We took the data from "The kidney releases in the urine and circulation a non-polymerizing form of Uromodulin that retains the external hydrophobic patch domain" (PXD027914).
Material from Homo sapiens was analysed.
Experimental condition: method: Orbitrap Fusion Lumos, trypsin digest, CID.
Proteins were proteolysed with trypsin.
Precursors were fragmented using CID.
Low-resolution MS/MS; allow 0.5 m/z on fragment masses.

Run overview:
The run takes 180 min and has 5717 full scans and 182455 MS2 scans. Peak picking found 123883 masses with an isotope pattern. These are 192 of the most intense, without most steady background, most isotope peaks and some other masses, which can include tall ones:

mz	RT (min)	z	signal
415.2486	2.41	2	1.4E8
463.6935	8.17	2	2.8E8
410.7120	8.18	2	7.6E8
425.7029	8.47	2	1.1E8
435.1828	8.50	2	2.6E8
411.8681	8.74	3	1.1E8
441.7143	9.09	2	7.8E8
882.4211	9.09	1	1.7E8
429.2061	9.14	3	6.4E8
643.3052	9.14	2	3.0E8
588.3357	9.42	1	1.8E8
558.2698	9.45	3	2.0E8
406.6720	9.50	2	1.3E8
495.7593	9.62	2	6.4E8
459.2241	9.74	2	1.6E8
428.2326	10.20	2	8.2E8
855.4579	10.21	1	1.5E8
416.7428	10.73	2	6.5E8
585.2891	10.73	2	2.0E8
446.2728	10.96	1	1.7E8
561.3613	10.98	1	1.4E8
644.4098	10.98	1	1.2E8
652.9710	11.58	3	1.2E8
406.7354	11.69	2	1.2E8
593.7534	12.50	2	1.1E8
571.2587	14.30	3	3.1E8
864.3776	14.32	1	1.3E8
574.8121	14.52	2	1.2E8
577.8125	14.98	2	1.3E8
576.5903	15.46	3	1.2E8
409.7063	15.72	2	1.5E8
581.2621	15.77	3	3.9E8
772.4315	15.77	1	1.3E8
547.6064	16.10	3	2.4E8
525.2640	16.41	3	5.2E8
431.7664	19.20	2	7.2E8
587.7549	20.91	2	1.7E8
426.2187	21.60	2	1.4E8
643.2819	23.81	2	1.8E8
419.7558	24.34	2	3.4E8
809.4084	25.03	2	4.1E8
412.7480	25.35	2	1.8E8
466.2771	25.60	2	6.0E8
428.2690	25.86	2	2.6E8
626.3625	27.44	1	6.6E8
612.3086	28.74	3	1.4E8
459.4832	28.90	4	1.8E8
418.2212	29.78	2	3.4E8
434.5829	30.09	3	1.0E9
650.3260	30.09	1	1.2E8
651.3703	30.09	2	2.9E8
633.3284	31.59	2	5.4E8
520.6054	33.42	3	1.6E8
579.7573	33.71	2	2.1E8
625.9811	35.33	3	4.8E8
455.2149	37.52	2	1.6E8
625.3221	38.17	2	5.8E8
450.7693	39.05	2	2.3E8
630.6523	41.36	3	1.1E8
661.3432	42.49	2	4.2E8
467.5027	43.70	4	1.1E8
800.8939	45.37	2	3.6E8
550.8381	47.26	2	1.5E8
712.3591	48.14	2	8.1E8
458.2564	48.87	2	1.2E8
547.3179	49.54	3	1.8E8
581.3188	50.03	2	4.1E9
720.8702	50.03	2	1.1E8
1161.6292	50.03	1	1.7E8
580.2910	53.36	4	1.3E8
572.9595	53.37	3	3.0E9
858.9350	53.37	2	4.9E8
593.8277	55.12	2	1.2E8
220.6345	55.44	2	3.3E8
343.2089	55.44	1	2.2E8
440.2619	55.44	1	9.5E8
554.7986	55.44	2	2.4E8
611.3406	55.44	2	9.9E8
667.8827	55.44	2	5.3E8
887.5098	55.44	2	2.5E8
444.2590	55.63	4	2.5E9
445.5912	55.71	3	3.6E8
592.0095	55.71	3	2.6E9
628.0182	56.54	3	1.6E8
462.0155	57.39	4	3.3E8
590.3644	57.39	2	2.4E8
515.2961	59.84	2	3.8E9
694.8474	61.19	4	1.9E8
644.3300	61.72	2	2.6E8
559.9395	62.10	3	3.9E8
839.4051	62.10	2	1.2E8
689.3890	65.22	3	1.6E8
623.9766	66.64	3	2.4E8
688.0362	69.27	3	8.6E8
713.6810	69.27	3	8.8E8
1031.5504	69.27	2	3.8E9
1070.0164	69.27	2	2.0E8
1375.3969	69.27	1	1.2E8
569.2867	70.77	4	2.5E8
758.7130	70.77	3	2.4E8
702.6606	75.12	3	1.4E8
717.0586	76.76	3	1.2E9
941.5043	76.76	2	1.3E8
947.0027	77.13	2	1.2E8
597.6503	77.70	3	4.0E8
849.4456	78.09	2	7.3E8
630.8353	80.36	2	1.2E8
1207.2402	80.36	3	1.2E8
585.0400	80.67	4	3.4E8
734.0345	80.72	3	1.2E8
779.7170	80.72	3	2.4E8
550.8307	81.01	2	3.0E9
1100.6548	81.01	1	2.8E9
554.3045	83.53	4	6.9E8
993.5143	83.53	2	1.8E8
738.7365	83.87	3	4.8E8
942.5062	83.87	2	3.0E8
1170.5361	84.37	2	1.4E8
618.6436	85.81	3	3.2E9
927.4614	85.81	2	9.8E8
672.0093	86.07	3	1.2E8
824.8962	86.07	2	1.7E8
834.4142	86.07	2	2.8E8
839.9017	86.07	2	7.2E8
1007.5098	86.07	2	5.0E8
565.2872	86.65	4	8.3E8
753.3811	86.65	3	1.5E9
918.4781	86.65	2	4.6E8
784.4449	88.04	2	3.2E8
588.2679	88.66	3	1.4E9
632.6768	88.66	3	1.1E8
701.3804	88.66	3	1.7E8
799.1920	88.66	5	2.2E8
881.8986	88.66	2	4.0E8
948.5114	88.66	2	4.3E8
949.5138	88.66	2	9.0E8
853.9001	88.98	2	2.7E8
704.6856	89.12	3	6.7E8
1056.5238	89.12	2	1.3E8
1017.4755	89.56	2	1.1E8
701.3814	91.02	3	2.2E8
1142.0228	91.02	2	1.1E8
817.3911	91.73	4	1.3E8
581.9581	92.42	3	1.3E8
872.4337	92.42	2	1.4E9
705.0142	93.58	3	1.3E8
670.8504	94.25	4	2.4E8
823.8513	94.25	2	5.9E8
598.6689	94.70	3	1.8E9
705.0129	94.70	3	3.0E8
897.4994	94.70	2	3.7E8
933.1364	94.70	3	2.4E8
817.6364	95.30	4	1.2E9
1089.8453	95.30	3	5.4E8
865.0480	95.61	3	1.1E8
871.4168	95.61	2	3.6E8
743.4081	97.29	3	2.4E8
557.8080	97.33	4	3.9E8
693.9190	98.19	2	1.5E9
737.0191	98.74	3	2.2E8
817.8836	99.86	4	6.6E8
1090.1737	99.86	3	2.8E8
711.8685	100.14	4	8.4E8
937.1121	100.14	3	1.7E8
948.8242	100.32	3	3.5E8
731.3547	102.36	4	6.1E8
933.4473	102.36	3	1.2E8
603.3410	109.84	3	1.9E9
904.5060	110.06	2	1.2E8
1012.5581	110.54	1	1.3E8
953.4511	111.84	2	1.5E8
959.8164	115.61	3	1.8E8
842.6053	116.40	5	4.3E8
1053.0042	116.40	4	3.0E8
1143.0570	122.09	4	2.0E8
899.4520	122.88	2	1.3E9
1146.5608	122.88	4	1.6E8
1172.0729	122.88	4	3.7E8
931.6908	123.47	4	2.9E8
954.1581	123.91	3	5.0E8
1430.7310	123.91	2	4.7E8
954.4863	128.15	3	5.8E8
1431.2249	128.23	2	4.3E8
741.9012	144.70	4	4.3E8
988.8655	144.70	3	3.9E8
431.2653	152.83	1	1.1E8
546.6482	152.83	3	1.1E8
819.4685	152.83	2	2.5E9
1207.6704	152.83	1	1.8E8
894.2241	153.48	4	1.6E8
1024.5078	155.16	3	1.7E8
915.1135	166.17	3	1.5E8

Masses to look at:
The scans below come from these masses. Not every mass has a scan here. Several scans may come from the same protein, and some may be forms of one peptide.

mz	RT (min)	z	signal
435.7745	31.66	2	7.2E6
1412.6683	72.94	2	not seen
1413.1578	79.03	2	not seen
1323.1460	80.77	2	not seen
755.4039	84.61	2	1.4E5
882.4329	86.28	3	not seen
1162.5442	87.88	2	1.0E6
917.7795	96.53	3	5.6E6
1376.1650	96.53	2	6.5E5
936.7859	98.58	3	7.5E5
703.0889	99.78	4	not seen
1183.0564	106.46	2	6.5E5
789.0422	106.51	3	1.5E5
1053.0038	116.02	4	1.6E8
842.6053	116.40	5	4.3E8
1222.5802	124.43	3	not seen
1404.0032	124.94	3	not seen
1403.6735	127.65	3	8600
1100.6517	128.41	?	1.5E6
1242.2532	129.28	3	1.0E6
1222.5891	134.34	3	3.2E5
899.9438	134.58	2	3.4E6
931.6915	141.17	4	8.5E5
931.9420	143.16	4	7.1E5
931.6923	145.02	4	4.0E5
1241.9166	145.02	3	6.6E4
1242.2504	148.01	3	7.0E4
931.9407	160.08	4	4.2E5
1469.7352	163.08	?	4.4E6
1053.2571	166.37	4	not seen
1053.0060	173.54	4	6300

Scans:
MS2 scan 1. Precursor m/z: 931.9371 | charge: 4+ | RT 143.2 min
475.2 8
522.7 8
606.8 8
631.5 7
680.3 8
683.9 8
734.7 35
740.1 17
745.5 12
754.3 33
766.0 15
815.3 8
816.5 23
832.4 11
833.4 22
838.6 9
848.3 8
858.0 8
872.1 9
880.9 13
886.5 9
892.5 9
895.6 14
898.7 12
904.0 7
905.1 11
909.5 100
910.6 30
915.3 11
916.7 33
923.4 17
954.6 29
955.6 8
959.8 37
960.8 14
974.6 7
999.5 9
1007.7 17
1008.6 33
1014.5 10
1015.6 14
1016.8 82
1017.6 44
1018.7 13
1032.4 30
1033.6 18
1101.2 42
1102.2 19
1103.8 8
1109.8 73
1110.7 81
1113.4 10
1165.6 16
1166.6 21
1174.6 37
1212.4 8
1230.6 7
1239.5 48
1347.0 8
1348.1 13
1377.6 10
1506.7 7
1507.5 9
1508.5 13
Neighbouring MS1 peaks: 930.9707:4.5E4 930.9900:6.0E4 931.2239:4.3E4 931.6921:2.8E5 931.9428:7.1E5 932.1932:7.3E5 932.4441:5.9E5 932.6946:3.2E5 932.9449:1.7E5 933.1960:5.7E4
Match: YFAHSILTVSEEEWNTGQ[+0.9840]TYTC[+57.0215]VVAHEALPN[+0.9840]R
Confidence: likely
Peak annotations: 606.8 y16^3+, 754.3 b13^2+, 766.0 y13^2+, 816.5 y14^2+, 832.4 b7, 880.9 y15^2+, 898.7 y23^3+, 904.0 b15^2+, 909.5 y16^2+, 954.6 b16^2+, 959.8 y17^2+, 1007.7 y9, 1014.5 b9-H2O, 1016.8 y18^2+, 1032.4 b9, 1033.6 b9 iso1, 1109.8 y19^2+, 1165.6 y20-H2O^2+, 1174.6 y20^2+, 1239.5 y21^2+, 1347.0 y23^2+, 1377.6 b12, 1506.7 b13

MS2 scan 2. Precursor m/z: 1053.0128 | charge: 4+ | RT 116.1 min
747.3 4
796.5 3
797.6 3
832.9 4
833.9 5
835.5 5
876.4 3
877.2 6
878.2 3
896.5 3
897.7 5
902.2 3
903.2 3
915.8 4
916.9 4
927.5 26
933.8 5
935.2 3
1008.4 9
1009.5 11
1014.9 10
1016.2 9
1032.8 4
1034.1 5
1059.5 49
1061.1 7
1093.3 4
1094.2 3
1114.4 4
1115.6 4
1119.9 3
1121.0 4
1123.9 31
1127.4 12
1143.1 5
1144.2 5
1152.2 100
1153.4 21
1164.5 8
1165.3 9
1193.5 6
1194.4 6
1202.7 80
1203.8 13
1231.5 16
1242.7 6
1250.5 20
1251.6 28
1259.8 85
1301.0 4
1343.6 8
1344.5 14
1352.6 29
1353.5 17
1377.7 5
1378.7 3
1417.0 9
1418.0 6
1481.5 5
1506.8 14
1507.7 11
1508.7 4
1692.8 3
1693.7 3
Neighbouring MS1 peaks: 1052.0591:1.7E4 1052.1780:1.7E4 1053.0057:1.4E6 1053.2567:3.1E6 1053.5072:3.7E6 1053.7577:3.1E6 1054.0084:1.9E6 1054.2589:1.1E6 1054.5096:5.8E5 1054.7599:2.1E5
Match: YFAHSILTVSEEEWNTGQTYTC[+57.0215]VVAHEALPN[+0.9840]RVTER
Confidence: toss-up
Competing matches: YFAHSILTVSEEEWNTGETYTC[+57.0215]VVAHEALPNRVTER (long shot)
The evidence is split between these peptides.
Peak annotations (first sequence): 1008.4 y17^2+, 1059.5 y18^2+, 1250.5 y22-H2O^2+ or y22-NH3^2+, 1352.6 y23^2+, 1377.7 b12, 1378.7 b12 iso1, 1417.0 y24^2+, 1481.5 y25^2+, 1506.8 b13, 1507.7 b13 iso1, 1692.8 b14, 1693.7 b14 iso1

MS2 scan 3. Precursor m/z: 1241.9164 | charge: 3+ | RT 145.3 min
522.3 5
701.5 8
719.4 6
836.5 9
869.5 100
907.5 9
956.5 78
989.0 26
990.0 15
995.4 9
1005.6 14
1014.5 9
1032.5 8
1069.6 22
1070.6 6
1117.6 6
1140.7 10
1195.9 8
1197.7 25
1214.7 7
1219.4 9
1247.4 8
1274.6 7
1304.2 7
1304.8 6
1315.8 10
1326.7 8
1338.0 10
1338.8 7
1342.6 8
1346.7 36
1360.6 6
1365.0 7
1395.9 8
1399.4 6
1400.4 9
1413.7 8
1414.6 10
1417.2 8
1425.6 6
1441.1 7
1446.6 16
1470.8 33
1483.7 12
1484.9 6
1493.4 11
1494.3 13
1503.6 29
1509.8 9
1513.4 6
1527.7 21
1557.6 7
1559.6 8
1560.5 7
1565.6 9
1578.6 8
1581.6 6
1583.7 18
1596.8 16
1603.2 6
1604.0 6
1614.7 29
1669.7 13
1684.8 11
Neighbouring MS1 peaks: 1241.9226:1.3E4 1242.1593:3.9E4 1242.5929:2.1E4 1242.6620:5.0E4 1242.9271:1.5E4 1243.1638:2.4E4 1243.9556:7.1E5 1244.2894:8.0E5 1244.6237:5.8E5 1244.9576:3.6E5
Match: YFAHSILTVSEEEWNTGETYTC[+57.0215]VVAHEALPNR
Confidence: very likely
Peak annotations: 719.4 b6, 836.5 y7, 869.5 y22^3+, 907.5 y8, 1014.5 b9-H2O, 1032.5 b9, 1346.7 y23^2+, 1400.4 b24-H2O^2+, 1446.6 y25^2+, 1494.3 y26-H2O^2+, 1503.6 y26^2+, 1513.4 b26^2+, 1559.6 y27^2+, 1603.2 y28^2+, 1669.7 b29^2+

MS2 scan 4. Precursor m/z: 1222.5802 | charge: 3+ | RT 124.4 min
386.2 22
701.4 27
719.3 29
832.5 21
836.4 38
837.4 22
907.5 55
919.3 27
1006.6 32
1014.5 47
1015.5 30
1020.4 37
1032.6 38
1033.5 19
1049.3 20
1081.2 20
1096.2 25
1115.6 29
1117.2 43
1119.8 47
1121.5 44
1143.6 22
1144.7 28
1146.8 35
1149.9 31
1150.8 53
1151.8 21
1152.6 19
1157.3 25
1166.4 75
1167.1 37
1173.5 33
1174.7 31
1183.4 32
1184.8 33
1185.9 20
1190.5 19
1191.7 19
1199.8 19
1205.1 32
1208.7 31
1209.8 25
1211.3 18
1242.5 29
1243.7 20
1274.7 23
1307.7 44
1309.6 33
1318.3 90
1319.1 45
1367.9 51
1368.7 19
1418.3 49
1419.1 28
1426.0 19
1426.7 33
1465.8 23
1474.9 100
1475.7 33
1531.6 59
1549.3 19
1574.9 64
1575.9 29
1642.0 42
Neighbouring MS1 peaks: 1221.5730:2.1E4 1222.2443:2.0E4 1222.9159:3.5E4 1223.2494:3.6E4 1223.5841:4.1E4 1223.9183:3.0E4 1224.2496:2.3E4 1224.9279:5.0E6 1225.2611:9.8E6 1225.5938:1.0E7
Match: YFAHSILTVSEEEWNTGQTYTCVVAHEALPNR
Confidence: very likely
Peak annotations: 386.2 y3, 701.4 b6-H2O, 719.3 b6, 832.5 b7, 836.4 y7, 837.4 y7 iso1, 907.5 y8, 1006.6 y9, 1032.6 b9, 1033.5 b9 iso1, 1191.7 y11-NH3, 1208.7 y11, 1309.6 y12

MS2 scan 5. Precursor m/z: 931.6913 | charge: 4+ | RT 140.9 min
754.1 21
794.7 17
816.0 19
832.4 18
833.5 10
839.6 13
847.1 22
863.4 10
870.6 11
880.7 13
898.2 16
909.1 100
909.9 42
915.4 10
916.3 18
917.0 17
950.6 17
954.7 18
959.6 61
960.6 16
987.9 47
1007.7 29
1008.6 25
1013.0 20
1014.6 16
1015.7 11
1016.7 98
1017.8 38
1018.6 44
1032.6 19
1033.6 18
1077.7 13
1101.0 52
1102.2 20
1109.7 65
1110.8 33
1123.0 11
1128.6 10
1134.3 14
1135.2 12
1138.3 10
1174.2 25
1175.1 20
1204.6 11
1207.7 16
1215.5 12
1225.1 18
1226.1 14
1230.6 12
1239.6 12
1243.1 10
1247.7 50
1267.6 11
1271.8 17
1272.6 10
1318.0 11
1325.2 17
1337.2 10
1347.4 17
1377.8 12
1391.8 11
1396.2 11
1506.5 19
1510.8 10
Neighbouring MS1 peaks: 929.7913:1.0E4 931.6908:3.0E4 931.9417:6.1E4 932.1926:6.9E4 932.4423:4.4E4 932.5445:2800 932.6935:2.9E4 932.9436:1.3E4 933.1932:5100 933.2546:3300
Match: YFAHSILTVSEEEWNTGQTYTC[+57.0215]VVAHEALPN[+0.9840]R
Confidence: toss-up
Competing matches: YFAHSILTVSEEEWNTGQ[+0.9840]TYTC[+57.0215]VVAHEALPNR (long shot)
Same sequence; the site is what is uncertain.
Peak annotations (first sequence): 754.1 b13^2+, 832.4 b7, 833.5 b7 iso1, 847.1 b14^2+, 909.1 y16^2+, 915.4 b8-H2O, 954.7 b16^2+, 959.6 y17^2+, 1007.7 y9 or y18-H2O^2+, 1014.6 b9-H2O, 1015.7 b9-H2O iso1, 1016.7 y18^2+, 1032.6 b9, 1109.7 y19^2+, 1174.2 y20^2+, 1230.6 b11-H2O, 1377.8 b12, 1396.2 y24^2+

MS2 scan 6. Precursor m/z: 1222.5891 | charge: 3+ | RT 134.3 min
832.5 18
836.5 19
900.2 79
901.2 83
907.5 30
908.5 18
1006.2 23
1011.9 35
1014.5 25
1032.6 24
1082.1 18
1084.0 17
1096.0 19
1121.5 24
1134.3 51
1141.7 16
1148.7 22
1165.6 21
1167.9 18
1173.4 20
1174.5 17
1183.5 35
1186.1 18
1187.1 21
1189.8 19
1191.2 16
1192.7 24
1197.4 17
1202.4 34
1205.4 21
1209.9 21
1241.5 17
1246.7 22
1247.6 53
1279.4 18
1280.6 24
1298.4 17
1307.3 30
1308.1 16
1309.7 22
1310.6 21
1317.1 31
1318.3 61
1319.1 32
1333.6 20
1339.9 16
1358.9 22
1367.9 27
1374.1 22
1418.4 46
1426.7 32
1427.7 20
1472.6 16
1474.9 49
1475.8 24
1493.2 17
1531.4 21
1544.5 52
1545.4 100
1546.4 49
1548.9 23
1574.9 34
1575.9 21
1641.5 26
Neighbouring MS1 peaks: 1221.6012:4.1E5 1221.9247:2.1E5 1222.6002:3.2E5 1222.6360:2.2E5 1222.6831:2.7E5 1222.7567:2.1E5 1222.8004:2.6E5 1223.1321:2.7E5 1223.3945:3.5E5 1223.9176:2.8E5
Same precursor as scan 4, but 10 min later. The peaks in common include scan 4's b7, b9, y7, y8 and y12.
Match: YFAHSILTVSEEEWNTGQTYTCVVAHEALPNR
Confidence: very likely
Peak annotations: 832.5 b7, 836.5 y7, 907.5 y8, 908.5 y8 iso1, 1014.5 b9-H2O, 1032.6 b9, 1209.9 y21^2+, 1309.7 y12, 1310.6 y12 iso1, 1472.6 y13, 1548.9 b27^2+

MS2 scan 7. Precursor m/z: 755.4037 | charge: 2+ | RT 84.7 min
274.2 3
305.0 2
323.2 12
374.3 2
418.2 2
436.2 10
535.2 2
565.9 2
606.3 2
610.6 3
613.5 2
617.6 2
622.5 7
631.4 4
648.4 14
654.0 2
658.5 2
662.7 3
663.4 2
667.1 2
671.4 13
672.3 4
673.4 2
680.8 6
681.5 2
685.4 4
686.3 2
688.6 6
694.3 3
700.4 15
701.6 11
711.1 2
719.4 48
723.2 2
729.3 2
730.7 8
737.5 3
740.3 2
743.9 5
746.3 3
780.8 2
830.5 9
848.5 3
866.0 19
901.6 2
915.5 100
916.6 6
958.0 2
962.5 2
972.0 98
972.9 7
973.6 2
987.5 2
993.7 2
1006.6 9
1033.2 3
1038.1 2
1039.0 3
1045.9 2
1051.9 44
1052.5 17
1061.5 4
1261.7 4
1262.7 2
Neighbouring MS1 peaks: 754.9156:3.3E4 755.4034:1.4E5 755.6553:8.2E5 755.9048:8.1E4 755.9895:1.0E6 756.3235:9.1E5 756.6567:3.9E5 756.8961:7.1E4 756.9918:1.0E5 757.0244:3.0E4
Match: STGKPTLYNVSLVM
Confidence: likely
Peak annotations: 374.3 b4, 685.4 b7, 686.3 b7 iso1, 830.5 b8-H2O, 848.5 b8, 962.5 b9, 1061.5 b10, 1261.7 b12, 1262.7 b12 iso1

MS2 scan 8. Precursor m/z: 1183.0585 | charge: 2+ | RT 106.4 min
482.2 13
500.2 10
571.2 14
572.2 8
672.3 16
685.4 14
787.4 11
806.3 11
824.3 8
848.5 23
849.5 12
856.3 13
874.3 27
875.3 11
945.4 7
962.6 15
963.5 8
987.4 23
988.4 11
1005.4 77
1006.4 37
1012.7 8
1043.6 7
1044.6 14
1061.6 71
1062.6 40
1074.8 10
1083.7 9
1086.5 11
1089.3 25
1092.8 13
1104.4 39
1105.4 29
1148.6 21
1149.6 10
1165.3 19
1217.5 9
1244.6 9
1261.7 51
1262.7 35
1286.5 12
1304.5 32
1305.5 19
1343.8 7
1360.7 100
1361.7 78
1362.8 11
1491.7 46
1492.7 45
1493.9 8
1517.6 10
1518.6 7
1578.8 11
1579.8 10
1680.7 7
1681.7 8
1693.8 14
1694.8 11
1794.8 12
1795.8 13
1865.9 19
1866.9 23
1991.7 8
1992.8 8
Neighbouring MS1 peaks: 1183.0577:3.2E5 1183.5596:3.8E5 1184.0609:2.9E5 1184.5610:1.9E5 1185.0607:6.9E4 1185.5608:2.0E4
Match: STGKPTLYNVSLVMSDTAGTC[+57.0215]Y
Confidence: near certain
Peak annotations: 482.2 y4-H2O, 500.2 y4, 571.2 y5, 672.3 y6, 685.4 b7, 787.4 y7, 848.5 b8, 849.5 b8 iso1, 856.3 y8-H2O, 874.3 y8, 875.3 y8 iso1, 945.4 b9-NH3, 962.6 b9, 963.5 b9 iso1, 987.4 y9-H2O, 988.4 y9-H2O iso1, 1005.4 y9, 1006.4 y9 iso1, 1012.7 b20^2+, 1043.6 b10-H2O, 1044.6 b10-NH3, 1061.6 b10, 1062.6 b10 iso1, 1089.3 y20^2+, 1104.4 y10, 1105.4 y10 iso1, 1148.6 b11, 1149.6 b11 iso1, 1217.5 y11, 1244.6 b12-NH3, 1261.7 b12, 1262.7 b12 iso1, 1286.5 y12-H2O, 1304.5 y12, 1305.5 y12 iso1, 1343.8 b13-NH3, 1360.7 b13, 1361.7 b13 iso1, 1491.7 b14, 1492.7 b14 iso1, 1517.6 y14, 1518.6 y14 iso1, 1578.8 b15, 1579.8 b15 iso1, 1680.7 y15, 1681.7 y15 iso1, 1693.8 b16, 1694.8 b16 iso1, 1794.8 b17, 1795.8 b17 iso1, 1865.9 b18, 1866.9 b18 iso1

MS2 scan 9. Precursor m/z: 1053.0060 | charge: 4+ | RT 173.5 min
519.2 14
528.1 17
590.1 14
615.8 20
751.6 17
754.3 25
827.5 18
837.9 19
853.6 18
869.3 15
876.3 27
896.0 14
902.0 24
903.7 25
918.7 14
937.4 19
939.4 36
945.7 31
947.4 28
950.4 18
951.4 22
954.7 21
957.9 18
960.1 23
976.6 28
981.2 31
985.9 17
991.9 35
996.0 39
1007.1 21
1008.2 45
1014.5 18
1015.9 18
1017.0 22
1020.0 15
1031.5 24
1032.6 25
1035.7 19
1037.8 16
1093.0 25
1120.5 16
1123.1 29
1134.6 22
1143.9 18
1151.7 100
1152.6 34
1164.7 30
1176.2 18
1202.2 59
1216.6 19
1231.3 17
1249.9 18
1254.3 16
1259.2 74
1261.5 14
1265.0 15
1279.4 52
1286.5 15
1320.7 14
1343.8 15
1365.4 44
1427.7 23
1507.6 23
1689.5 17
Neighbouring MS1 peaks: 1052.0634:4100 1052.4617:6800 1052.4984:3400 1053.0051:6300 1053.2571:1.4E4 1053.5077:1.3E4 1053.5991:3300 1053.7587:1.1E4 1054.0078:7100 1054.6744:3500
Match: YFAHSILTVSEEEWNTGQ[+0.9840]TYTC[+57.0215]VVAHEALPNRVTER
Confidence: toss-up
Competing matches: YFAHSILTVSEEEWNTGQTYTC[+57.0215]VVAHEALPN[+0.9840]RVTER (long shot)
Same sequence; the site is what is uncertain.
Peak annotations (first sequence): 519.2 b4, 876.3 y15^2+, 902.0 y23^3+, 954.7 b16^2+, 1008.2 y17^2+, 1014.5 b9-H2O, 1032.6 b9, 1093.0 y28^3+, 1123.1 y19^2+, 1151.7 y20^2+, 1202.2 y21^2+ or y31^3+, 1259.2 y22^2+, 1689.5 y29^2+

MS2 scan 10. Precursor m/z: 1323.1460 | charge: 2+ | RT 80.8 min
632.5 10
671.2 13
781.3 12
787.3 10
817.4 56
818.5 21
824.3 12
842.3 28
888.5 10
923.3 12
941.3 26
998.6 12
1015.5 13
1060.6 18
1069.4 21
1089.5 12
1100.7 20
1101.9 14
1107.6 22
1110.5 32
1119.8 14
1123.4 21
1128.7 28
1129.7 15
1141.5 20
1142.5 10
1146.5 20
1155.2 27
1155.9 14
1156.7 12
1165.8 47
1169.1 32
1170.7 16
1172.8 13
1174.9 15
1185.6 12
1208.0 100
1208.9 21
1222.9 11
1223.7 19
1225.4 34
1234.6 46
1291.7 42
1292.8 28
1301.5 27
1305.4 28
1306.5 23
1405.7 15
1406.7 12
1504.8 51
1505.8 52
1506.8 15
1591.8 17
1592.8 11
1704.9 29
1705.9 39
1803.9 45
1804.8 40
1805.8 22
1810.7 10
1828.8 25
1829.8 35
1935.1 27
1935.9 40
Match: TVDKSTGKPTLYNVSLVMSDTAGTC[+57.0215]
Confidence: near certain
Peak annotations: 632.5 b6, 671.2 b7-H2O, 817.4 b8, 818.5 b8 iso1, 824.3 y8-H2O, 842.3 y8, 923.3 y9-H2O, 941.3 y9, 998.6 b10-NH3 or y19-H2O^2+, 1015.5 b10, 1100.7 a11, 1110.5 b11-H2O or b21-H2O^2+, 1119.8 b21^2+, 1128.7 b11, 1129.7 b11 iso1, 1141.5 y11, 1142.5 y11 iso1, 1155.2 b22^2+, 1165.8 y22^2+, 1291.7 b12, 1292.8 b12 iso1, 1405.7 b13, 1406.7 b13 iso1, 1504.8 b14, 1505.8 b14 iso1, 1591.8 b15, 1592.8 b15 iso1, 1704.9 b16, 1803.9 b17, 1804.8 b17 iso1, 1828.8 y17, 1829.8 y17 iso1, 1935.1 b18, 1935.9 b18 iso1

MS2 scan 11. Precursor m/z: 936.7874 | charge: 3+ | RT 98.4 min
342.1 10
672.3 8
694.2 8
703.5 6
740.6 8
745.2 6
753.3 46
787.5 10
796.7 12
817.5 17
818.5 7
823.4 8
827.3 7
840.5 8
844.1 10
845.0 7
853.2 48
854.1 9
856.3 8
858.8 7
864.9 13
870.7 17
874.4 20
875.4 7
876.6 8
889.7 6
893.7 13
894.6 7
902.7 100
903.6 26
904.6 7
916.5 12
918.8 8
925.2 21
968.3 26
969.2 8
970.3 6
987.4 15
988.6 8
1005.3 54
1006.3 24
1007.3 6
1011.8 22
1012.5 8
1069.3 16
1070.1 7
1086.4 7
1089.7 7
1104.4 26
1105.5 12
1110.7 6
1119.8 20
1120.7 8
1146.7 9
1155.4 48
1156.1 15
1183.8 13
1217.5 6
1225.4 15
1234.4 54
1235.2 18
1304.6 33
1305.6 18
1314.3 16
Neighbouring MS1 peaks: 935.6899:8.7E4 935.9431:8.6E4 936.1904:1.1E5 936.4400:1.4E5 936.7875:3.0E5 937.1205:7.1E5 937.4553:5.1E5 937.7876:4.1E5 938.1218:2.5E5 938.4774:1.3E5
Against scan 10, the neutral mass is about 163.06 Da heavier. Shared peaks include scan 10's b8, b21^2+ and b22^2+. Moved by the same mass: scan 10's y8 to 1005.3 (y9 here), y9 to 1104.4 (y10 here).
Match: TVDKSTGKPTLYNVSLVMSDTAGTC[+57.0215]Y
Confidence: near certain
Peak annotations: 342.1 y2, 703.5 b13^2+, 753.3 b14^2+, 787.5 b15-H2O^2+ or y7, 796.7 b15^2+, 817.5 b8, 818.5 b8 iso1, 823.4 b24^3+, 844.1 b16-H2O^2+, 853.2 b16^2+, 856.3 y8-H2O, 874.4 y8, 875.4 y8 iso1, 893.7 b17-H2O^2+, 902.7 b17^2+, 968.3 b18^2+, 987.4 y9-H2O, 988.6 y9-H2O iso1, 1005.3 y9, 1006.3 y9 iso1, 1011.8 b19^2+, 1069.3 b20^2+, 1086.4 y10-H2O, 1104.4 y10, 1105.5 y10 iso1, 1119.8 b21^2+, 1155.4 b22^2+, 1183.8 b23^2+, 1217.5 y11, 1225.4 b24-H2O^2+, 1234.4 b24^2+, 1304.6 y12 or y24^2+, 1314.3 b25^2+

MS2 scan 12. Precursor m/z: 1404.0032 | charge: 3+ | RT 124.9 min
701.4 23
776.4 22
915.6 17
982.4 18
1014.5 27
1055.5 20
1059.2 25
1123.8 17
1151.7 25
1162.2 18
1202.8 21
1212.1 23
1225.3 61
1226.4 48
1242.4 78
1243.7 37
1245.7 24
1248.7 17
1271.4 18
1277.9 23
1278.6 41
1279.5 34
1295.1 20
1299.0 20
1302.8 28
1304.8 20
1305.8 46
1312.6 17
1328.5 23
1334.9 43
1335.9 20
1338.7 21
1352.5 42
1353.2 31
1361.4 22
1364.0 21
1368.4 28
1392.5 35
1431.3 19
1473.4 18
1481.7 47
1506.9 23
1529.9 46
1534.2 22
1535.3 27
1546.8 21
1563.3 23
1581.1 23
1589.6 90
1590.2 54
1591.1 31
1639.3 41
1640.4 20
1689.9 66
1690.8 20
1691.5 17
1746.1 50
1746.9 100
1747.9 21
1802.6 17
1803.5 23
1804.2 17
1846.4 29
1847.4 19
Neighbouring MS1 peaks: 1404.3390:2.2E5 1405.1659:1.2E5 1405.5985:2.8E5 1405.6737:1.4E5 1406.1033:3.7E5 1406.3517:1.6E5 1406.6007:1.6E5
Match: YFAHSILTVSEEEWNTGQ[+0.9840]TYTC[+57.0215]VVAHEALPN[+0.9840]RVTER
Confidence: toss-up
Competing matches: YFAHSILTVSEEEWN[+0.9840]TGQTYTC[+57.0215]VVAHEALPN[+0.9840]RVTER (long shot); YFAHSILTVSEEEWN[+0.9840]TGQ[+0.9840]TYTC[+57.0215]VVAHEALPNRVTER (long shot)
Same sequence; the site is what is uncertain.
Peak annotations (first sequence): 701.4 b6-H2O, 915.6 b8-H2O, 1014.5 b9-H2O, 1059.2 y18^2+, 1123.8 y19^2+, 1202.8 y21^2+, 1248.7 b11, 1352.5 y23^2+, 1481.7 y25^2+, 1506.9 b13, 1589.6 y27^2+, 1639.3 y28^2+, 1689.9 y29^2+, 1746.1 y30^2+, 1846.4 y32^2+

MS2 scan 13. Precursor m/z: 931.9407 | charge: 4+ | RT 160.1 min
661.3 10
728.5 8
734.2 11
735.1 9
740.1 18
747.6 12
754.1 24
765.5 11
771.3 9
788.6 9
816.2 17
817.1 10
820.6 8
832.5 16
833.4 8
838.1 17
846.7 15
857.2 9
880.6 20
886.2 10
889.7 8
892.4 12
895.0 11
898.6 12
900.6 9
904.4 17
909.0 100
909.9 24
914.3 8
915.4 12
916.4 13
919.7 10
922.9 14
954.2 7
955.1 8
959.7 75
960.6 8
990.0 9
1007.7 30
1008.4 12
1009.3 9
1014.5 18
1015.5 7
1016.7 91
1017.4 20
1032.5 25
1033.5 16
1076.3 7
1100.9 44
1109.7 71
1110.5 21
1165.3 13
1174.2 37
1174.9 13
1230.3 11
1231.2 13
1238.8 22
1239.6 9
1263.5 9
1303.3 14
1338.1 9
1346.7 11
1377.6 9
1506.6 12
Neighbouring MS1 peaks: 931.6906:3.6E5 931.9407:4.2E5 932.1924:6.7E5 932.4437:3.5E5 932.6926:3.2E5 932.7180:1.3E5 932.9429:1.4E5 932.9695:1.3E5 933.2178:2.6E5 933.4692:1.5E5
Match: YFAHSILTVSEEEWN[+0.9840]TGQTYTC[+57.0215]VVAHEALPN[+0.9840]R
Confidence: toss-up
Competing matches: YFAHSILTVSEEEWNTGQ[+0.9840]TYTC[+57.0215]VVAHEALPNR as its M+1 isotope (long shot); YFAHSILTVSEEEWN[+0.9840]TGQTYTC[+57.0215]VVAHEALPNR as its M+1 isotope (long shot); YFAHSILTVSEEEWN[+0.9840]TGQ[+0.9840]TYTC[+57.0215]VVAHEALPNR (long shot)
Peak annotations (first sequence): 754.1 b13^2+, 832.5 b7, 833.4 b7 iso1, 880.6 y15^2+, 904.4 b15^2+, 909.0 y16^2+, 955.1 b16^2+, 959.7 y17^2+, 1007.7 y9, 1014.5 b9-H2O, 1015.5 b9-H2O iso1, 1016.7 y18^2+, 1032.5 b9, 1033.5 b9 iso1, 1174.2 y20^2+, 1230.3 b21^2+ or y21-H2O^2+, 1377.6 b12, 1506.6 b13

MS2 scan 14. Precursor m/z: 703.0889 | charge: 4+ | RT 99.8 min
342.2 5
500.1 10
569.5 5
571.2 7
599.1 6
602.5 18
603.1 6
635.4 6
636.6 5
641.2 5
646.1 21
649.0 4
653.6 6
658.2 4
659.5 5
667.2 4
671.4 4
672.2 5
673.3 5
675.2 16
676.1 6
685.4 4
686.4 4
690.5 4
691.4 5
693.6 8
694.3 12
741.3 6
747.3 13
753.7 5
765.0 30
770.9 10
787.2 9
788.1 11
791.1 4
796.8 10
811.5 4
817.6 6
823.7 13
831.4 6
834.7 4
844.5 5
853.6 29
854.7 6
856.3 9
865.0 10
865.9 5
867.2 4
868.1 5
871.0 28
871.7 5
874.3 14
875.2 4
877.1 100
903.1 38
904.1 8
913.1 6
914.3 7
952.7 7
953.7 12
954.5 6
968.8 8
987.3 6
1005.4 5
Against scan 11, this peptide measures about 0.99 Da heavier. Shared peaks include scan 11's b15^2+, b16^2+, b17^2+, b18^2+, b24^3+, y2, y8 and y9.
Match: TVDKSTGKPTLYN[+0.9840]VSLVMSDTAGTC[+57.0215]Y
Confidence: very likely
Peak annotations: 342.2 y2, 500.1 y4, 571.2 y5, 602.5 b17^3+, 646.1 b18^3+ or b12^2+, 675.2 b19^3+, 747.3 b21^3+, 770.9 b22^3+, 787.2 y7, 788.1 b15-H2O^2+, 796.8 b15^2+, 823.7 b24^3+, 853.6 b16^2+, 856.3 y8-H2O, 874.3 y8, 875.2 y8 iso1, 877.1 b25^3+, 903.1 b17^2+, 968.8 b18^2+, 1005.4 y9

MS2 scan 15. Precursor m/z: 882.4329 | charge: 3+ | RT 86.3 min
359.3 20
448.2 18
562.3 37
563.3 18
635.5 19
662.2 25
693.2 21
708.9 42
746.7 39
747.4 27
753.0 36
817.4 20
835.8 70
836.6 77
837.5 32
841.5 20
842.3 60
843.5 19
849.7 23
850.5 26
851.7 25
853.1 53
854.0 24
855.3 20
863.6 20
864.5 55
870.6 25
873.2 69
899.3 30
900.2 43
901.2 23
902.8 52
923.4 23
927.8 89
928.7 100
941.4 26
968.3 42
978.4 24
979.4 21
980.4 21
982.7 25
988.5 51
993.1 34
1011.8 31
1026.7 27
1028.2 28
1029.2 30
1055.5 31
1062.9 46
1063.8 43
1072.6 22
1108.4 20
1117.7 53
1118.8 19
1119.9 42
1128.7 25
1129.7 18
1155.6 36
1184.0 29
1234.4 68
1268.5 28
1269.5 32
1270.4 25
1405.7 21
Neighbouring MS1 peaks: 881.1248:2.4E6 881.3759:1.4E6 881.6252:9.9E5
Same neutral mass as scan 10, in a different charge state, but 6 min later. Shared peaks include scan 10's b8, b11, b13, b21^2+, y8 and y9.
Match: TVDKSTGKPTLYNVSLVMSDTAGTC[+57.0215]
Confidence: near certain
Peak annotations: 693.2 y7-H2O, 746.7 b21^3+, 753.0 b14^2+, 817.4 b8, 842.3 y8, 843.5 y8 iso1, 853.1 b16^2+, 902.8 b17^2+, 923.4 y9-H2O, 941.4 y9, 968.3 b18^2+, 1011.8 b19^2+, 1119.9 b21^2+, 1128.7 b11, 1129.7 b11 iso1, 1184.0 b23^2+, 1234.4 b24^2+, 1405.7 b13

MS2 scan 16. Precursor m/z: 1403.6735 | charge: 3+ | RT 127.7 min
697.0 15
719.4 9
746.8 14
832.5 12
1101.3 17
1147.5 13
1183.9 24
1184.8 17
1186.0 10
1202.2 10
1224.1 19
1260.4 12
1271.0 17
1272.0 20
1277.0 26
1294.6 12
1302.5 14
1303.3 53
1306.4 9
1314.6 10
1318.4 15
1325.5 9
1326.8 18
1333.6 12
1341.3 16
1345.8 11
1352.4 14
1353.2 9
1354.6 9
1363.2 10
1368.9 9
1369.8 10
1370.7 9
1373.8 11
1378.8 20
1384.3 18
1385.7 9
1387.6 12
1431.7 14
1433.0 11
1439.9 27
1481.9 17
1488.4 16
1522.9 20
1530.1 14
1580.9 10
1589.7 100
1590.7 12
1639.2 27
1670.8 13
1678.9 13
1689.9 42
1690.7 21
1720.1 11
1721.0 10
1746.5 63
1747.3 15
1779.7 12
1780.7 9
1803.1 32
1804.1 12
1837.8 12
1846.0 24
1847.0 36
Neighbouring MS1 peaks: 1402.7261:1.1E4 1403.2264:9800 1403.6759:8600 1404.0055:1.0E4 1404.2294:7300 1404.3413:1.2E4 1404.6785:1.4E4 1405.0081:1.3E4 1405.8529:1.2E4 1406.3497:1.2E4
Match: YFAHSILTVSEEEWNTGQTYTC[+57.0215]VVAHEALPN[+0.9840]RVTER
Confidence: toss-up
Competing matches: YFAHSILTVSEEEWNTGQ[+0.9840]TYTC[+57.0215]VVAHEALPNRVTER (long shot); YFAHSILTVSEEEWN[+0.9840]TGQTYTC[+57.0215]VVAHEALPNRVTER (long shot)
Same sequence; the site is what is uncertain.
Peak annotations (first sequence): 719.4 b6, 832.5 b7, 1202.2 y21^2+ or y31^3+, 1352.4 y23^2+, 1639.2 y28^2+, 1846.0 y32^2+

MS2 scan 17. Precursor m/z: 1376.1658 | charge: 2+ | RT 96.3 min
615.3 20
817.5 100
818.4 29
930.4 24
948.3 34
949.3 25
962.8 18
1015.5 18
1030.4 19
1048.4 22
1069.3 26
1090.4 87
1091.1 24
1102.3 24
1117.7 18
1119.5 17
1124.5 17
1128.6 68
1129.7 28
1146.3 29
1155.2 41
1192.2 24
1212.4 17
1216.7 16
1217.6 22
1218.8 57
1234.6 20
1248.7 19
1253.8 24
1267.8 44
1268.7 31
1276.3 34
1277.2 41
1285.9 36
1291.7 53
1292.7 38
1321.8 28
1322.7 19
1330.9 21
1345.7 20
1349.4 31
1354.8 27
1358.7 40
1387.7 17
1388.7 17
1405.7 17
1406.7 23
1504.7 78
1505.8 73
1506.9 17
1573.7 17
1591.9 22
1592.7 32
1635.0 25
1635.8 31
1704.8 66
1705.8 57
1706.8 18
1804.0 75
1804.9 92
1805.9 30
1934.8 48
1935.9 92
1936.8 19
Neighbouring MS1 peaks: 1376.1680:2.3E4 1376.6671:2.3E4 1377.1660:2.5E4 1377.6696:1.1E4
Against scan 11, the neutral mass is about 57.02 Da lighter. Recurring here: that scan's b20^2+ and b21^2+. Moved by the same mass: that scan's y9 to 948.3.
Match: TVDKSTGKPTLYNVSLVMSDTAGTCY
Confidence: near certain
Peak annotations: 615.3 y6 or b6-NH3, 817.5 b8 or y8, 930.4 y9-H2O, 948.3 y9, 949.3 y9 iso1, 1015.5 b10, 1069.3 b20^2+, 1119.5 b21^2+, 1128.6 b11, 1129.7 b11 iso1, 1218.8 y23^2+, 1276.3 y24^2+, 1291.7 b12, 1292.7 b12 iso1, 1387.7 b13-H2O, 1388.7 b13-NH3, 1405.7 b13, 1504.7 b14, 1505.8 b14 iso1, 1573.7 b15-H2O, 1591.9 b15, 1704.8 b16, 1705.8 b16 iso1, 1804.0 b17, 1804.9 b17 iso1, 1934.8 y18

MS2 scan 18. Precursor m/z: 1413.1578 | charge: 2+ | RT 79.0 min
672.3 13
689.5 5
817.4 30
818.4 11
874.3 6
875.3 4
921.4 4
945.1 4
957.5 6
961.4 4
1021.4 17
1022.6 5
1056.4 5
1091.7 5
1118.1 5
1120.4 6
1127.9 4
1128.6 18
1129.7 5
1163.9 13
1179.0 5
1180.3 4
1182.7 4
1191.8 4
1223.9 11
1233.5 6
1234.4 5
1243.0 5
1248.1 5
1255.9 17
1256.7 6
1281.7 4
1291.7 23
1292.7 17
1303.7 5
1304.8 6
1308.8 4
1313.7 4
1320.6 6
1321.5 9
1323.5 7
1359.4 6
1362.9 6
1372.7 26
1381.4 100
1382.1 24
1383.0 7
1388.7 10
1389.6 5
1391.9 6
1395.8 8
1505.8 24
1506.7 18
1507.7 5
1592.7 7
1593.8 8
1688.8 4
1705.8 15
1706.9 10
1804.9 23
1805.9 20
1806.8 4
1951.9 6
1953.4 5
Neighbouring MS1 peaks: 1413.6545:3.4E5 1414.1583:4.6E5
Compared with scan 17, this peptide measures about 73.98 Da heavier. The peaks in common include that scan's b11 and b12. Moved by the same mass, divided by the ion's charge: scan 17's y23^2+ to 1255.9.
Match: TVDKSTGKPTLYN[+0.9840]VSLVM[+15.9949]SDTAGTC[+57.0215]Y
Confidence: likely
Peak annotations: 672.3 y6 or b7-NH3, 689.5 b7, 817.4 b8, 818.4 b8 iso1, 874.3 y8, 875.3 y8 iso1, 1021.4 y9, 1022.6 y9 iso1, 1120.4 y10, 1128.6 b11, 1129.7 b11 iso1, 1233.5 y11, 1234.4 y11 iso1, 1255.9 y23^2+, 1291.7 b12, 1292.7 b12 iso1, 1320.6 y12, 1388.7 b13-H2O, 1505.8 b14, 1506.7 b14 iso1, 1592.7 b15, 1593.8 b15 iso1, 1688.8 b16-NH3, 1705.8 b16, 1706.9 b16 iso1, 1804.9 b17, 1805.9 b17 iso1, 1951.9 b18

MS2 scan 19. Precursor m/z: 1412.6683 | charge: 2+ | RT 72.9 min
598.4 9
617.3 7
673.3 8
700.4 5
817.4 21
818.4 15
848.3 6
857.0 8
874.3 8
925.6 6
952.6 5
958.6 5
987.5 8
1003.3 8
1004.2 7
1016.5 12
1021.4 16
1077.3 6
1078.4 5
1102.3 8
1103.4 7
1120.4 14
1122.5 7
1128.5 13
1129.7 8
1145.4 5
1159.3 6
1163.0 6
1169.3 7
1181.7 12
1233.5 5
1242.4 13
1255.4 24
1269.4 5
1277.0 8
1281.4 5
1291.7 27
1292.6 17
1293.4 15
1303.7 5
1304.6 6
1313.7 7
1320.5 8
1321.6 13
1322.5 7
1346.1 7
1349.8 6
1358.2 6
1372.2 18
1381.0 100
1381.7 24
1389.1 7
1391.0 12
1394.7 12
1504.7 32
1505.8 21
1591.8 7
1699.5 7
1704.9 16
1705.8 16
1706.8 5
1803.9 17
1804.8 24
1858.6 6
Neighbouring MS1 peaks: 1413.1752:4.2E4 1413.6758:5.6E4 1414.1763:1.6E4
Against scan 11, the neutral mass is about 15.98 Da heavier. Shared peaks include that scan's b8 and y8. Moved by the same mass, divided by the ion's charge: that scan's b24^2+ to 1242.4, y9 to 1021.4, y10 to 1120.4, y11 to 1233.5.
Match: TVDKSTGKPTLYNVSLVM[+15.9949]SDTAGTC[+57.0215]Y
Confidence: near certain
Peak annotations: 817.4 b8, 818.4 b8 iso1, 874.3 y8, 987.5 a10, 1003.3 y9-H2O, 1021.4 y9, 1120.4 y10, 1128.5 b11, 1233.5 y11, 1242.4 b24^2+, 1255.4 y23^2+, 1291.7 b12, 1292.6 b12 iso1, 1320.5 y12, 1504.7 b14, 1505.8 b14 iso1, 1591.8 b15, 1704.9 b16, 1705.8 b16 iso1, 1803.9 b17, 1804.8 b17 iso1

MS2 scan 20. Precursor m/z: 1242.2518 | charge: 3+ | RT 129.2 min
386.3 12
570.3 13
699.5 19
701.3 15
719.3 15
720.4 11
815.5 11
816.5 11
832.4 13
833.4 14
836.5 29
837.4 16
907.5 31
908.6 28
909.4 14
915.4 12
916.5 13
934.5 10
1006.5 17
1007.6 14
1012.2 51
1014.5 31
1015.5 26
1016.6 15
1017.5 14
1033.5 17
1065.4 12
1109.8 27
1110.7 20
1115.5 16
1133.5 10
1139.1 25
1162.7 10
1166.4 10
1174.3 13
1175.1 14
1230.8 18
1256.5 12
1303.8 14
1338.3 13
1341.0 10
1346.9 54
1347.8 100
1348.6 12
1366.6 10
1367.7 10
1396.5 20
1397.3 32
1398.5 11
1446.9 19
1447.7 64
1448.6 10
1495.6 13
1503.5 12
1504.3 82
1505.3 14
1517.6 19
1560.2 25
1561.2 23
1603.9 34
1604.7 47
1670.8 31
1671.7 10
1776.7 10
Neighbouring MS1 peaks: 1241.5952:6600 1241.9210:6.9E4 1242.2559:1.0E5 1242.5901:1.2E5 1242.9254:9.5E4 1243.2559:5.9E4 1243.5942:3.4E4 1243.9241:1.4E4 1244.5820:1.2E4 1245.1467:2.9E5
Against scan 6, this peptide measures about 58.99 Da heavier. The peaks in common include scan 6's b7, y7 and y8.
Match: YFAHSILTVSEEEWN[+0.9840]TGQ[+0.9840]TYTC[+57.0215]VVAHEALPNR
Confidence: likely
Competing matches: YFAHSILTVSEEEWNTGQ[+0.9840]TYTC[+57.0215]VVAHEALPNR as its M+1 isotope (long shot); YFAHSILTVSEEEWNTGETYTC[+57.0215]VVAHEALPNR as its M+1 isotope (long shot)
Peak annotations (first sequence): 386.3 y3, 570.3 y5, 699.5 y6, 701.3 b6-H2O, 719.3 b6, 832.4 b7, 836.5 y7, 837.4 y7 iso1, 907.5 y8, 915.4 b8-H2O, 1006.5 y9, 1007.6 y9 iso1, 1014.5 b9-H2O, 1115.5 y29^3+, 1139.1 y30^3+, 1303.8 y22^2+, 1346.9 y23^2+, 1366.6 y12, 1367.7 y12 iso1, 1396.5 y24^2+, 1560.2 y27^2+, 1603.9 y28^2+, 1604.7 b28-H2O^2+

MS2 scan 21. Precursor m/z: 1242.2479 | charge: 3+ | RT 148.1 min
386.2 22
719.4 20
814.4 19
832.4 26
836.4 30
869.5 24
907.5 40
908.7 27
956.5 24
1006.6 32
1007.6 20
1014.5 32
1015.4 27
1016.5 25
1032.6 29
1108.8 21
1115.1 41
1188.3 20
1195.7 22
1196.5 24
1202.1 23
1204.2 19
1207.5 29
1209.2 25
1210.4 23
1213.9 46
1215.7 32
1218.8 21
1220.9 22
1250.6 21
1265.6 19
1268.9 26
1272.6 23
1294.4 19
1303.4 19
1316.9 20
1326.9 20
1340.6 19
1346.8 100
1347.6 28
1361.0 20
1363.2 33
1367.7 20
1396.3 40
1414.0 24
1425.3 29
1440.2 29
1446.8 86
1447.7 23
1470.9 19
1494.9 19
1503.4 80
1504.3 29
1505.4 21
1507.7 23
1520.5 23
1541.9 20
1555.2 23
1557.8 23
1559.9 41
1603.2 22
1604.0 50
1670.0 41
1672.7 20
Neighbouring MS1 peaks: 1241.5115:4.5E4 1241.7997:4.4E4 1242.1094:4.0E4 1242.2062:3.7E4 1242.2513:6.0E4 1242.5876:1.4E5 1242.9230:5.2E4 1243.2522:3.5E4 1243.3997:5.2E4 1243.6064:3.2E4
Match: YFAHSILTVSEEEWN[+0.9840]TGQTYTC[+57.0215]VVAHEALPNR as its M+1 isotope
Confidence: toss-up
Competing matches: YFAHSILTVSEEEWNTGQ[+0.9840]TYTC[+57.0215]VVAHEALPNR as its M+1 isotope (long shot); YFAHSILTVSEEEWNTGETYTC[+57.0215]VVAHEALPNR as its M+1 isotope (long shot)
Peak annotations (first sequence): 386.2 y3, 719.4 b6, 814.4 b7-H2O, 832.4 b7, 836.4 y7, 907.5 y8, 1006.6 y9, 1007.6 y9 iso1, 1014.5 b9-H2O, 1032.6 b9, 1115.1 y29^3+, 1265.6 y11, 1303.4 y22^2+, 1346.8 y23^2+, 1396.3 y24^2+, 1446.8 y25^2+, 1503.4 y26^2+, 1559.9 y27^2+, 1603.2 y28^2+, 1670.0 b29^2+

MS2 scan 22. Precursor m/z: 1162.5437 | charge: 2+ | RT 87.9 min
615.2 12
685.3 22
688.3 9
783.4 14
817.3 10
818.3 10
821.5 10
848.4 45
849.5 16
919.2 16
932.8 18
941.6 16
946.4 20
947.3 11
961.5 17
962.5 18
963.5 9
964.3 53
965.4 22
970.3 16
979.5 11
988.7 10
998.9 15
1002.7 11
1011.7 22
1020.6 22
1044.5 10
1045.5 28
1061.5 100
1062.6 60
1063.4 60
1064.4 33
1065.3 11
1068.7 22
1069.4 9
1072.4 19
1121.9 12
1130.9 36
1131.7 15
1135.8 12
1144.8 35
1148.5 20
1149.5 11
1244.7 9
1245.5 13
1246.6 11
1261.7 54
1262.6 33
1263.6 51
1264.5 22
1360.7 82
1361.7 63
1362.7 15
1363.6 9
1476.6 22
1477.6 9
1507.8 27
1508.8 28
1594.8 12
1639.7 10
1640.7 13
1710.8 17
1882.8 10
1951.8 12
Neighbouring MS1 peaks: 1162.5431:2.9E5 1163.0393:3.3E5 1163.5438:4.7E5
Against scan 8, the neutral mass is about 41.03 Da lighter. The peaks in common include scan 8's b7, b8, b9, b10, b11, b12 and b13. Moved by the same mass: that scan's y9 to 964.3, y10 to 1063.4, y12 to 1263.6, y14 to 1476.6, y15 to 1639.7.
Match: STGKPTLYNVSLVM[+15.9949]SDTAGTCY
Confidence: near certain
Peak annotations: 615.2 y6, 685.3 b7, 817.3 y8, 848.4 b8, 849.5 b8 iso1, 941.6 b18^2+, 946.4 y9-H2O, 947.3 y9-H2O iso1, 962.5 b9, 963.5 b9 iso1, 964.3 y9, 965.4 y9 iso1, 1020.6 b20^2+, 1044.5 b10-NH3, 1061.5 b10, 1062.6 b10 iso1, 1063.4 y10, 1064.4 y10 iso1, 1068.7 y20^2+, 1148.5 b11, 1149.5 b11 iso1, 1244.7 b12-NH3, 1245.5 y12-H2O, 1246.6 y12-H2O iso1, 1261.7 b12, 1262.6 b12 iso1, 1263.6 y12, 1264.5 y12 iso1, 1360.7 b13, 1361.7 b13 iso1, 1476.6 y14, 1477.6 y14 iso1, 1507.8 b14, 1508.8 b14 iso1, 1594.8 b15, 1639.7 y15

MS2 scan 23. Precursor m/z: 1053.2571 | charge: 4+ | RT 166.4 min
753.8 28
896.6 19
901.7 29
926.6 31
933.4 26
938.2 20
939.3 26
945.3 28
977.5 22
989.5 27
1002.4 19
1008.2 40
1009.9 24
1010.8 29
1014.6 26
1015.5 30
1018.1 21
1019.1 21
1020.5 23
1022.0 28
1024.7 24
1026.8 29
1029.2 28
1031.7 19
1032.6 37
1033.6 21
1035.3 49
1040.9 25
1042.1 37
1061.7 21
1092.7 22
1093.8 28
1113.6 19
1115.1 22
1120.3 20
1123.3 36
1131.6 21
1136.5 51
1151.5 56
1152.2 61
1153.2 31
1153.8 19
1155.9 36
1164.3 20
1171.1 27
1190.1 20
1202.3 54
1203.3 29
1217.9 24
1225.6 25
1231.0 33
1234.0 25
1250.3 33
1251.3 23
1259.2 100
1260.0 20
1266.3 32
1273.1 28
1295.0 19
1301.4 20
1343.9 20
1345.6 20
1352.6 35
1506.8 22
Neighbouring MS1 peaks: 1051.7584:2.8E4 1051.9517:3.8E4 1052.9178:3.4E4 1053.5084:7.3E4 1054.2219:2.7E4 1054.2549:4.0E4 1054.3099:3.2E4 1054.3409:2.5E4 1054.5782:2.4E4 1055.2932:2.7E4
Match: YFAHSILTVSEEEWNTGQ[+0.9840]TYTC[+57.0215]VVAHEALPNRVTER as its M+1 isotope
Confidence: toss-up
Competing matches: YFAHSILTVSEEEWNTGETYTC[+57.0215]VVAHEALPNRVTER as its M+1 isotope (long shot); YFAHSILTVSEEEWN[+0.9840]TGQTYTC[+57.0215]VVAHEALPNRVTER as its M+1 isotope (long shot); YFAHSILTVSEEEWN[+0.9840]TGQ[+0.9840]TYTC[+57.0215]VVAHEALPNRVTER (long shot)
Peak annotations (first sequence): 753.8 b13^2+, 926.6 y16^2+, 933.4 b8, 1008.2 y17^2+, 1014.6 b9-H2O, 1032.6 b9, 1033.6 b9 iso1, 1123.3 y19^2+, 1151.5 y20^2+, 1202.3 y21^2+, 1231.0 y32^3+, 1259.2 y22^2+, 1352.6 y23^2+, 1506.8 b13

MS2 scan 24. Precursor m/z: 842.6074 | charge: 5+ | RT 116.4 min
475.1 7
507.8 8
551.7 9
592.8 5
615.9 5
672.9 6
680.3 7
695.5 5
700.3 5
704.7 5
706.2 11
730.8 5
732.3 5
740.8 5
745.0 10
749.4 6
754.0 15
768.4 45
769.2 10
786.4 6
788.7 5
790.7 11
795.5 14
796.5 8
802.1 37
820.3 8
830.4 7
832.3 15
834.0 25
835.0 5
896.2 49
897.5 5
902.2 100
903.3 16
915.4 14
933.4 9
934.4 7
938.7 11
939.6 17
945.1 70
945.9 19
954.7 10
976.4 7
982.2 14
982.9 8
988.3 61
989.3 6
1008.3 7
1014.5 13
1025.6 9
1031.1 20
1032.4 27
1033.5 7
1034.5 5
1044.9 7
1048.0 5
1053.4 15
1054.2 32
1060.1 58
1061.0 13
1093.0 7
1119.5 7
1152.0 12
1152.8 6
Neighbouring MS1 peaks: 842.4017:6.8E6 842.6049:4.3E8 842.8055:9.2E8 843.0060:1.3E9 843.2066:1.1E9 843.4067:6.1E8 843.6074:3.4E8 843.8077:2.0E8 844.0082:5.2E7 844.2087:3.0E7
Match: YFAHSILTVSEEEWNTGETYTC[+57.0215]VVAHEALPNRVTER
Confidence: likely
Peak annotations: 706.2 y18^3+, 754.0 b13^2+, 768.4 y20^3+, 802.1 y21^3+, 832.3 b7, 902.2 y23^3+, 933.4 b8, 934.4 b8 iso1, 945.1 y24^3+, 954.7 b16^2+, 1014.5 b9-H2O, 1031.1 y26^3+, 1032.4 b9, 1033.5 b9 iso1, 1060.1 y27^3+, 1119.5 b10, 1152.0 y20^2+

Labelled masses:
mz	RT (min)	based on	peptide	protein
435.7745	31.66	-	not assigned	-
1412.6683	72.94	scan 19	TVDKSTGKPTLYNVSLVM[+15.9949]SDTAGTC[+57.0215]Y	Immunoglobulin mu heavy chain (P0DOX6)
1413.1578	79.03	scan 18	TVDKSTGKPTLYN[+0.9840]VSLVM[+15.9949]SDTAGTC[+57.0215]Y (uncertain)	Immunoglobulin mu heavy chain (P0DOX6), if the peptide is right
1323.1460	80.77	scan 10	TVDKSTGKPTLYNVSLVMSDTAGTC[+57.0215]	Immunoglobulin mu heavy chain (P0DOX6)
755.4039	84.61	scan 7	STGKPTLYNVSLVM (uncertain)	Immunoglobulin mu heavy chain (P0DOX6), if the peptide is right
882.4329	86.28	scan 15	TVDKSTGKPTLYNVSLVMSDTAGTC[+57.0215]	Immunoglobulin mu heavy chain (P0DOX6)
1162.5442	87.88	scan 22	STGKPTLYNVSLVM[+15.9949]SDTAGTCY	Immunoglobulin mu heavy chain (P0DOX6)
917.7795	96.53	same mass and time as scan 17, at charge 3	TVDKSTGKPTLYNVSLVMSDTAGTCY	Immunoglobulin mu heavy chain (P0DOX6)
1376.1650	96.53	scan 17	TVDKSTGKPTLYNVSLVMSDTAGTCY	Immunoglobulin mu heavy chain (P0DOX6)
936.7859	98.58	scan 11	TVDKSTGKPTLYNVSLVMSDTAGTC[+57.0215]Y	Immunoglobulin mu heavy chain (P0DOX6)
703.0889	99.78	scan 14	TVDKSTGKPTLYN[+0.9840]VSLVMSDTAGTC[+57.0215]Y	Immunoglobulin mu heavy chain (P0DOX6)
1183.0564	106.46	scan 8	STGKPTLYNVSLVMSDTAGTC[+57.0215]Y	Immunoglobulin mu heavy chain (P0DOX6)
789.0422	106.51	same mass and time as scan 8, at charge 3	STGKPTLYNVSLVMSDTAGTC[+57.0215]Y	Immunoglobulin mu heavy chain (P0DOX6)
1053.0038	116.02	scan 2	YFAHSILTVSEEEWNTGQTYTC[+57.0215]VVAHEALPN[+0.9840]RVTER (only a guess)	Immunoglobulin mu heavy chain (P0DOX6), if the peptide is right
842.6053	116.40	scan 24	YFAHSILTVSEEEWNTGETYTC[+57.0215]VVAHEALPNRVTER (uncertain)	IGHM, if the peptide is right
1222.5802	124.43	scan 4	YFAHSILTVSEEEWNTGQTYTCVVAHEALPNR	Immunoglobulin mu heavy chain (P0DOX6)
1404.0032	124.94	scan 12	YFAHSILTVSEEEWNTGQ[+0.9840]TYTC[+57.0215]VVAHEALPN[+0.9840]RVTER (only a guess)	Immunoglobulin mu heavy chain (P0DOX6), if the peptide is right
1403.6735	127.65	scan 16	YFAHSILTVSEEEWNTGQTYTC[+57.0215]VVAHEALPN[+0.9840]RVTER (only a guess)	Immunoglobulin mu heavy chain (P0DOX6), if the peptide is right
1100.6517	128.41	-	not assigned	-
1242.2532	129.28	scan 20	YFAHSILTVSEEEWN[+0.9840]TGQ[+0.9840]TYTC[+57.0215]VVAHEALPNR (modification uncertain)	Immunoglobulin mu heavy chain (P0DOX6)
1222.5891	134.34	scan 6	YFAHSILTVSEEEWNTGQTYTCVVAHEALPNR	Immunoglobulin mu heavy chain (P0DOX6)
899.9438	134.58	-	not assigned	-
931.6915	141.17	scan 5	YFAHSILTVSEEEWNTGQTYTC[+57.0215]VVAHEALPN[+0.9840]R (uncertain)	Immunoglobulin mu heavy chain (P0DOX6), if the peptide is right
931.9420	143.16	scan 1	YFAHSILTVSEEEWNTGQ[+0.9840]TYTC[+57.0215]VVAHEALPN[+0.9840]R (uncertain)	Immunoglobulin mu heavy chain (P0DOX6), if the peptide is right
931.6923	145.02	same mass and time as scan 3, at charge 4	YFAHSILTVSEEEWNTGETYTC[+57.0215]VVAHEALPNR	IGHM
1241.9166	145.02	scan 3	YFAHSILTVSEEEWNTGETYTC[+57.0215]VVAHEALPNR	IGHM
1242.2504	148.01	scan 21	YFAHSILTVSEEEWN[+0.9840]TGQTYTC[+57.0215]VVAHEALPNR as its M+1 isotope (uncertain)	Immunoglobulin mu heavy chain (P0DOX6), if the peptide is right
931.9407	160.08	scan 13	YFAHSILTVSEEEWN[+0.9840]TGQTYTC[+57.0215]VVAHEALPN[+0.9840]R (modification uncertain)	Immunoglobulin mu heavy chain (P0DOX6)
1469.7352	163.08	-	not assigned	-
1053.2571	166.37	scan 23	YFAHSILTVSEEEWNTGQ[+0.9840]TYTC[+57.0215]VVAHEALPNRVTER as its M+1 isotope (only a guess)	Immunoglobulin mu heavy chain (P0DOX6), if the peptide is right
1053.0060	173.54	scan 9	YFAHSILTVSEEEWNTGQ[+0.9840]TYTC[+57.0215]VVAHEALPNRVTER (only a guess)	Immunoglobulin mu heavy chain (P0DOX6), if the peptide is right

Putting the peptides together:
- Scans 4, 6, 8, 10, 11, 13, 14, 15, 17, 19, 20 and 22: 4 peptides of Immunoglobulin mu heavy chain (P0DOX6). These scans cover residues 515-546 and 551-576 of its 576 residues. Scans 1, 2, 5, 7, 9, 12, 16, 18, 21 and 23 may belong here too.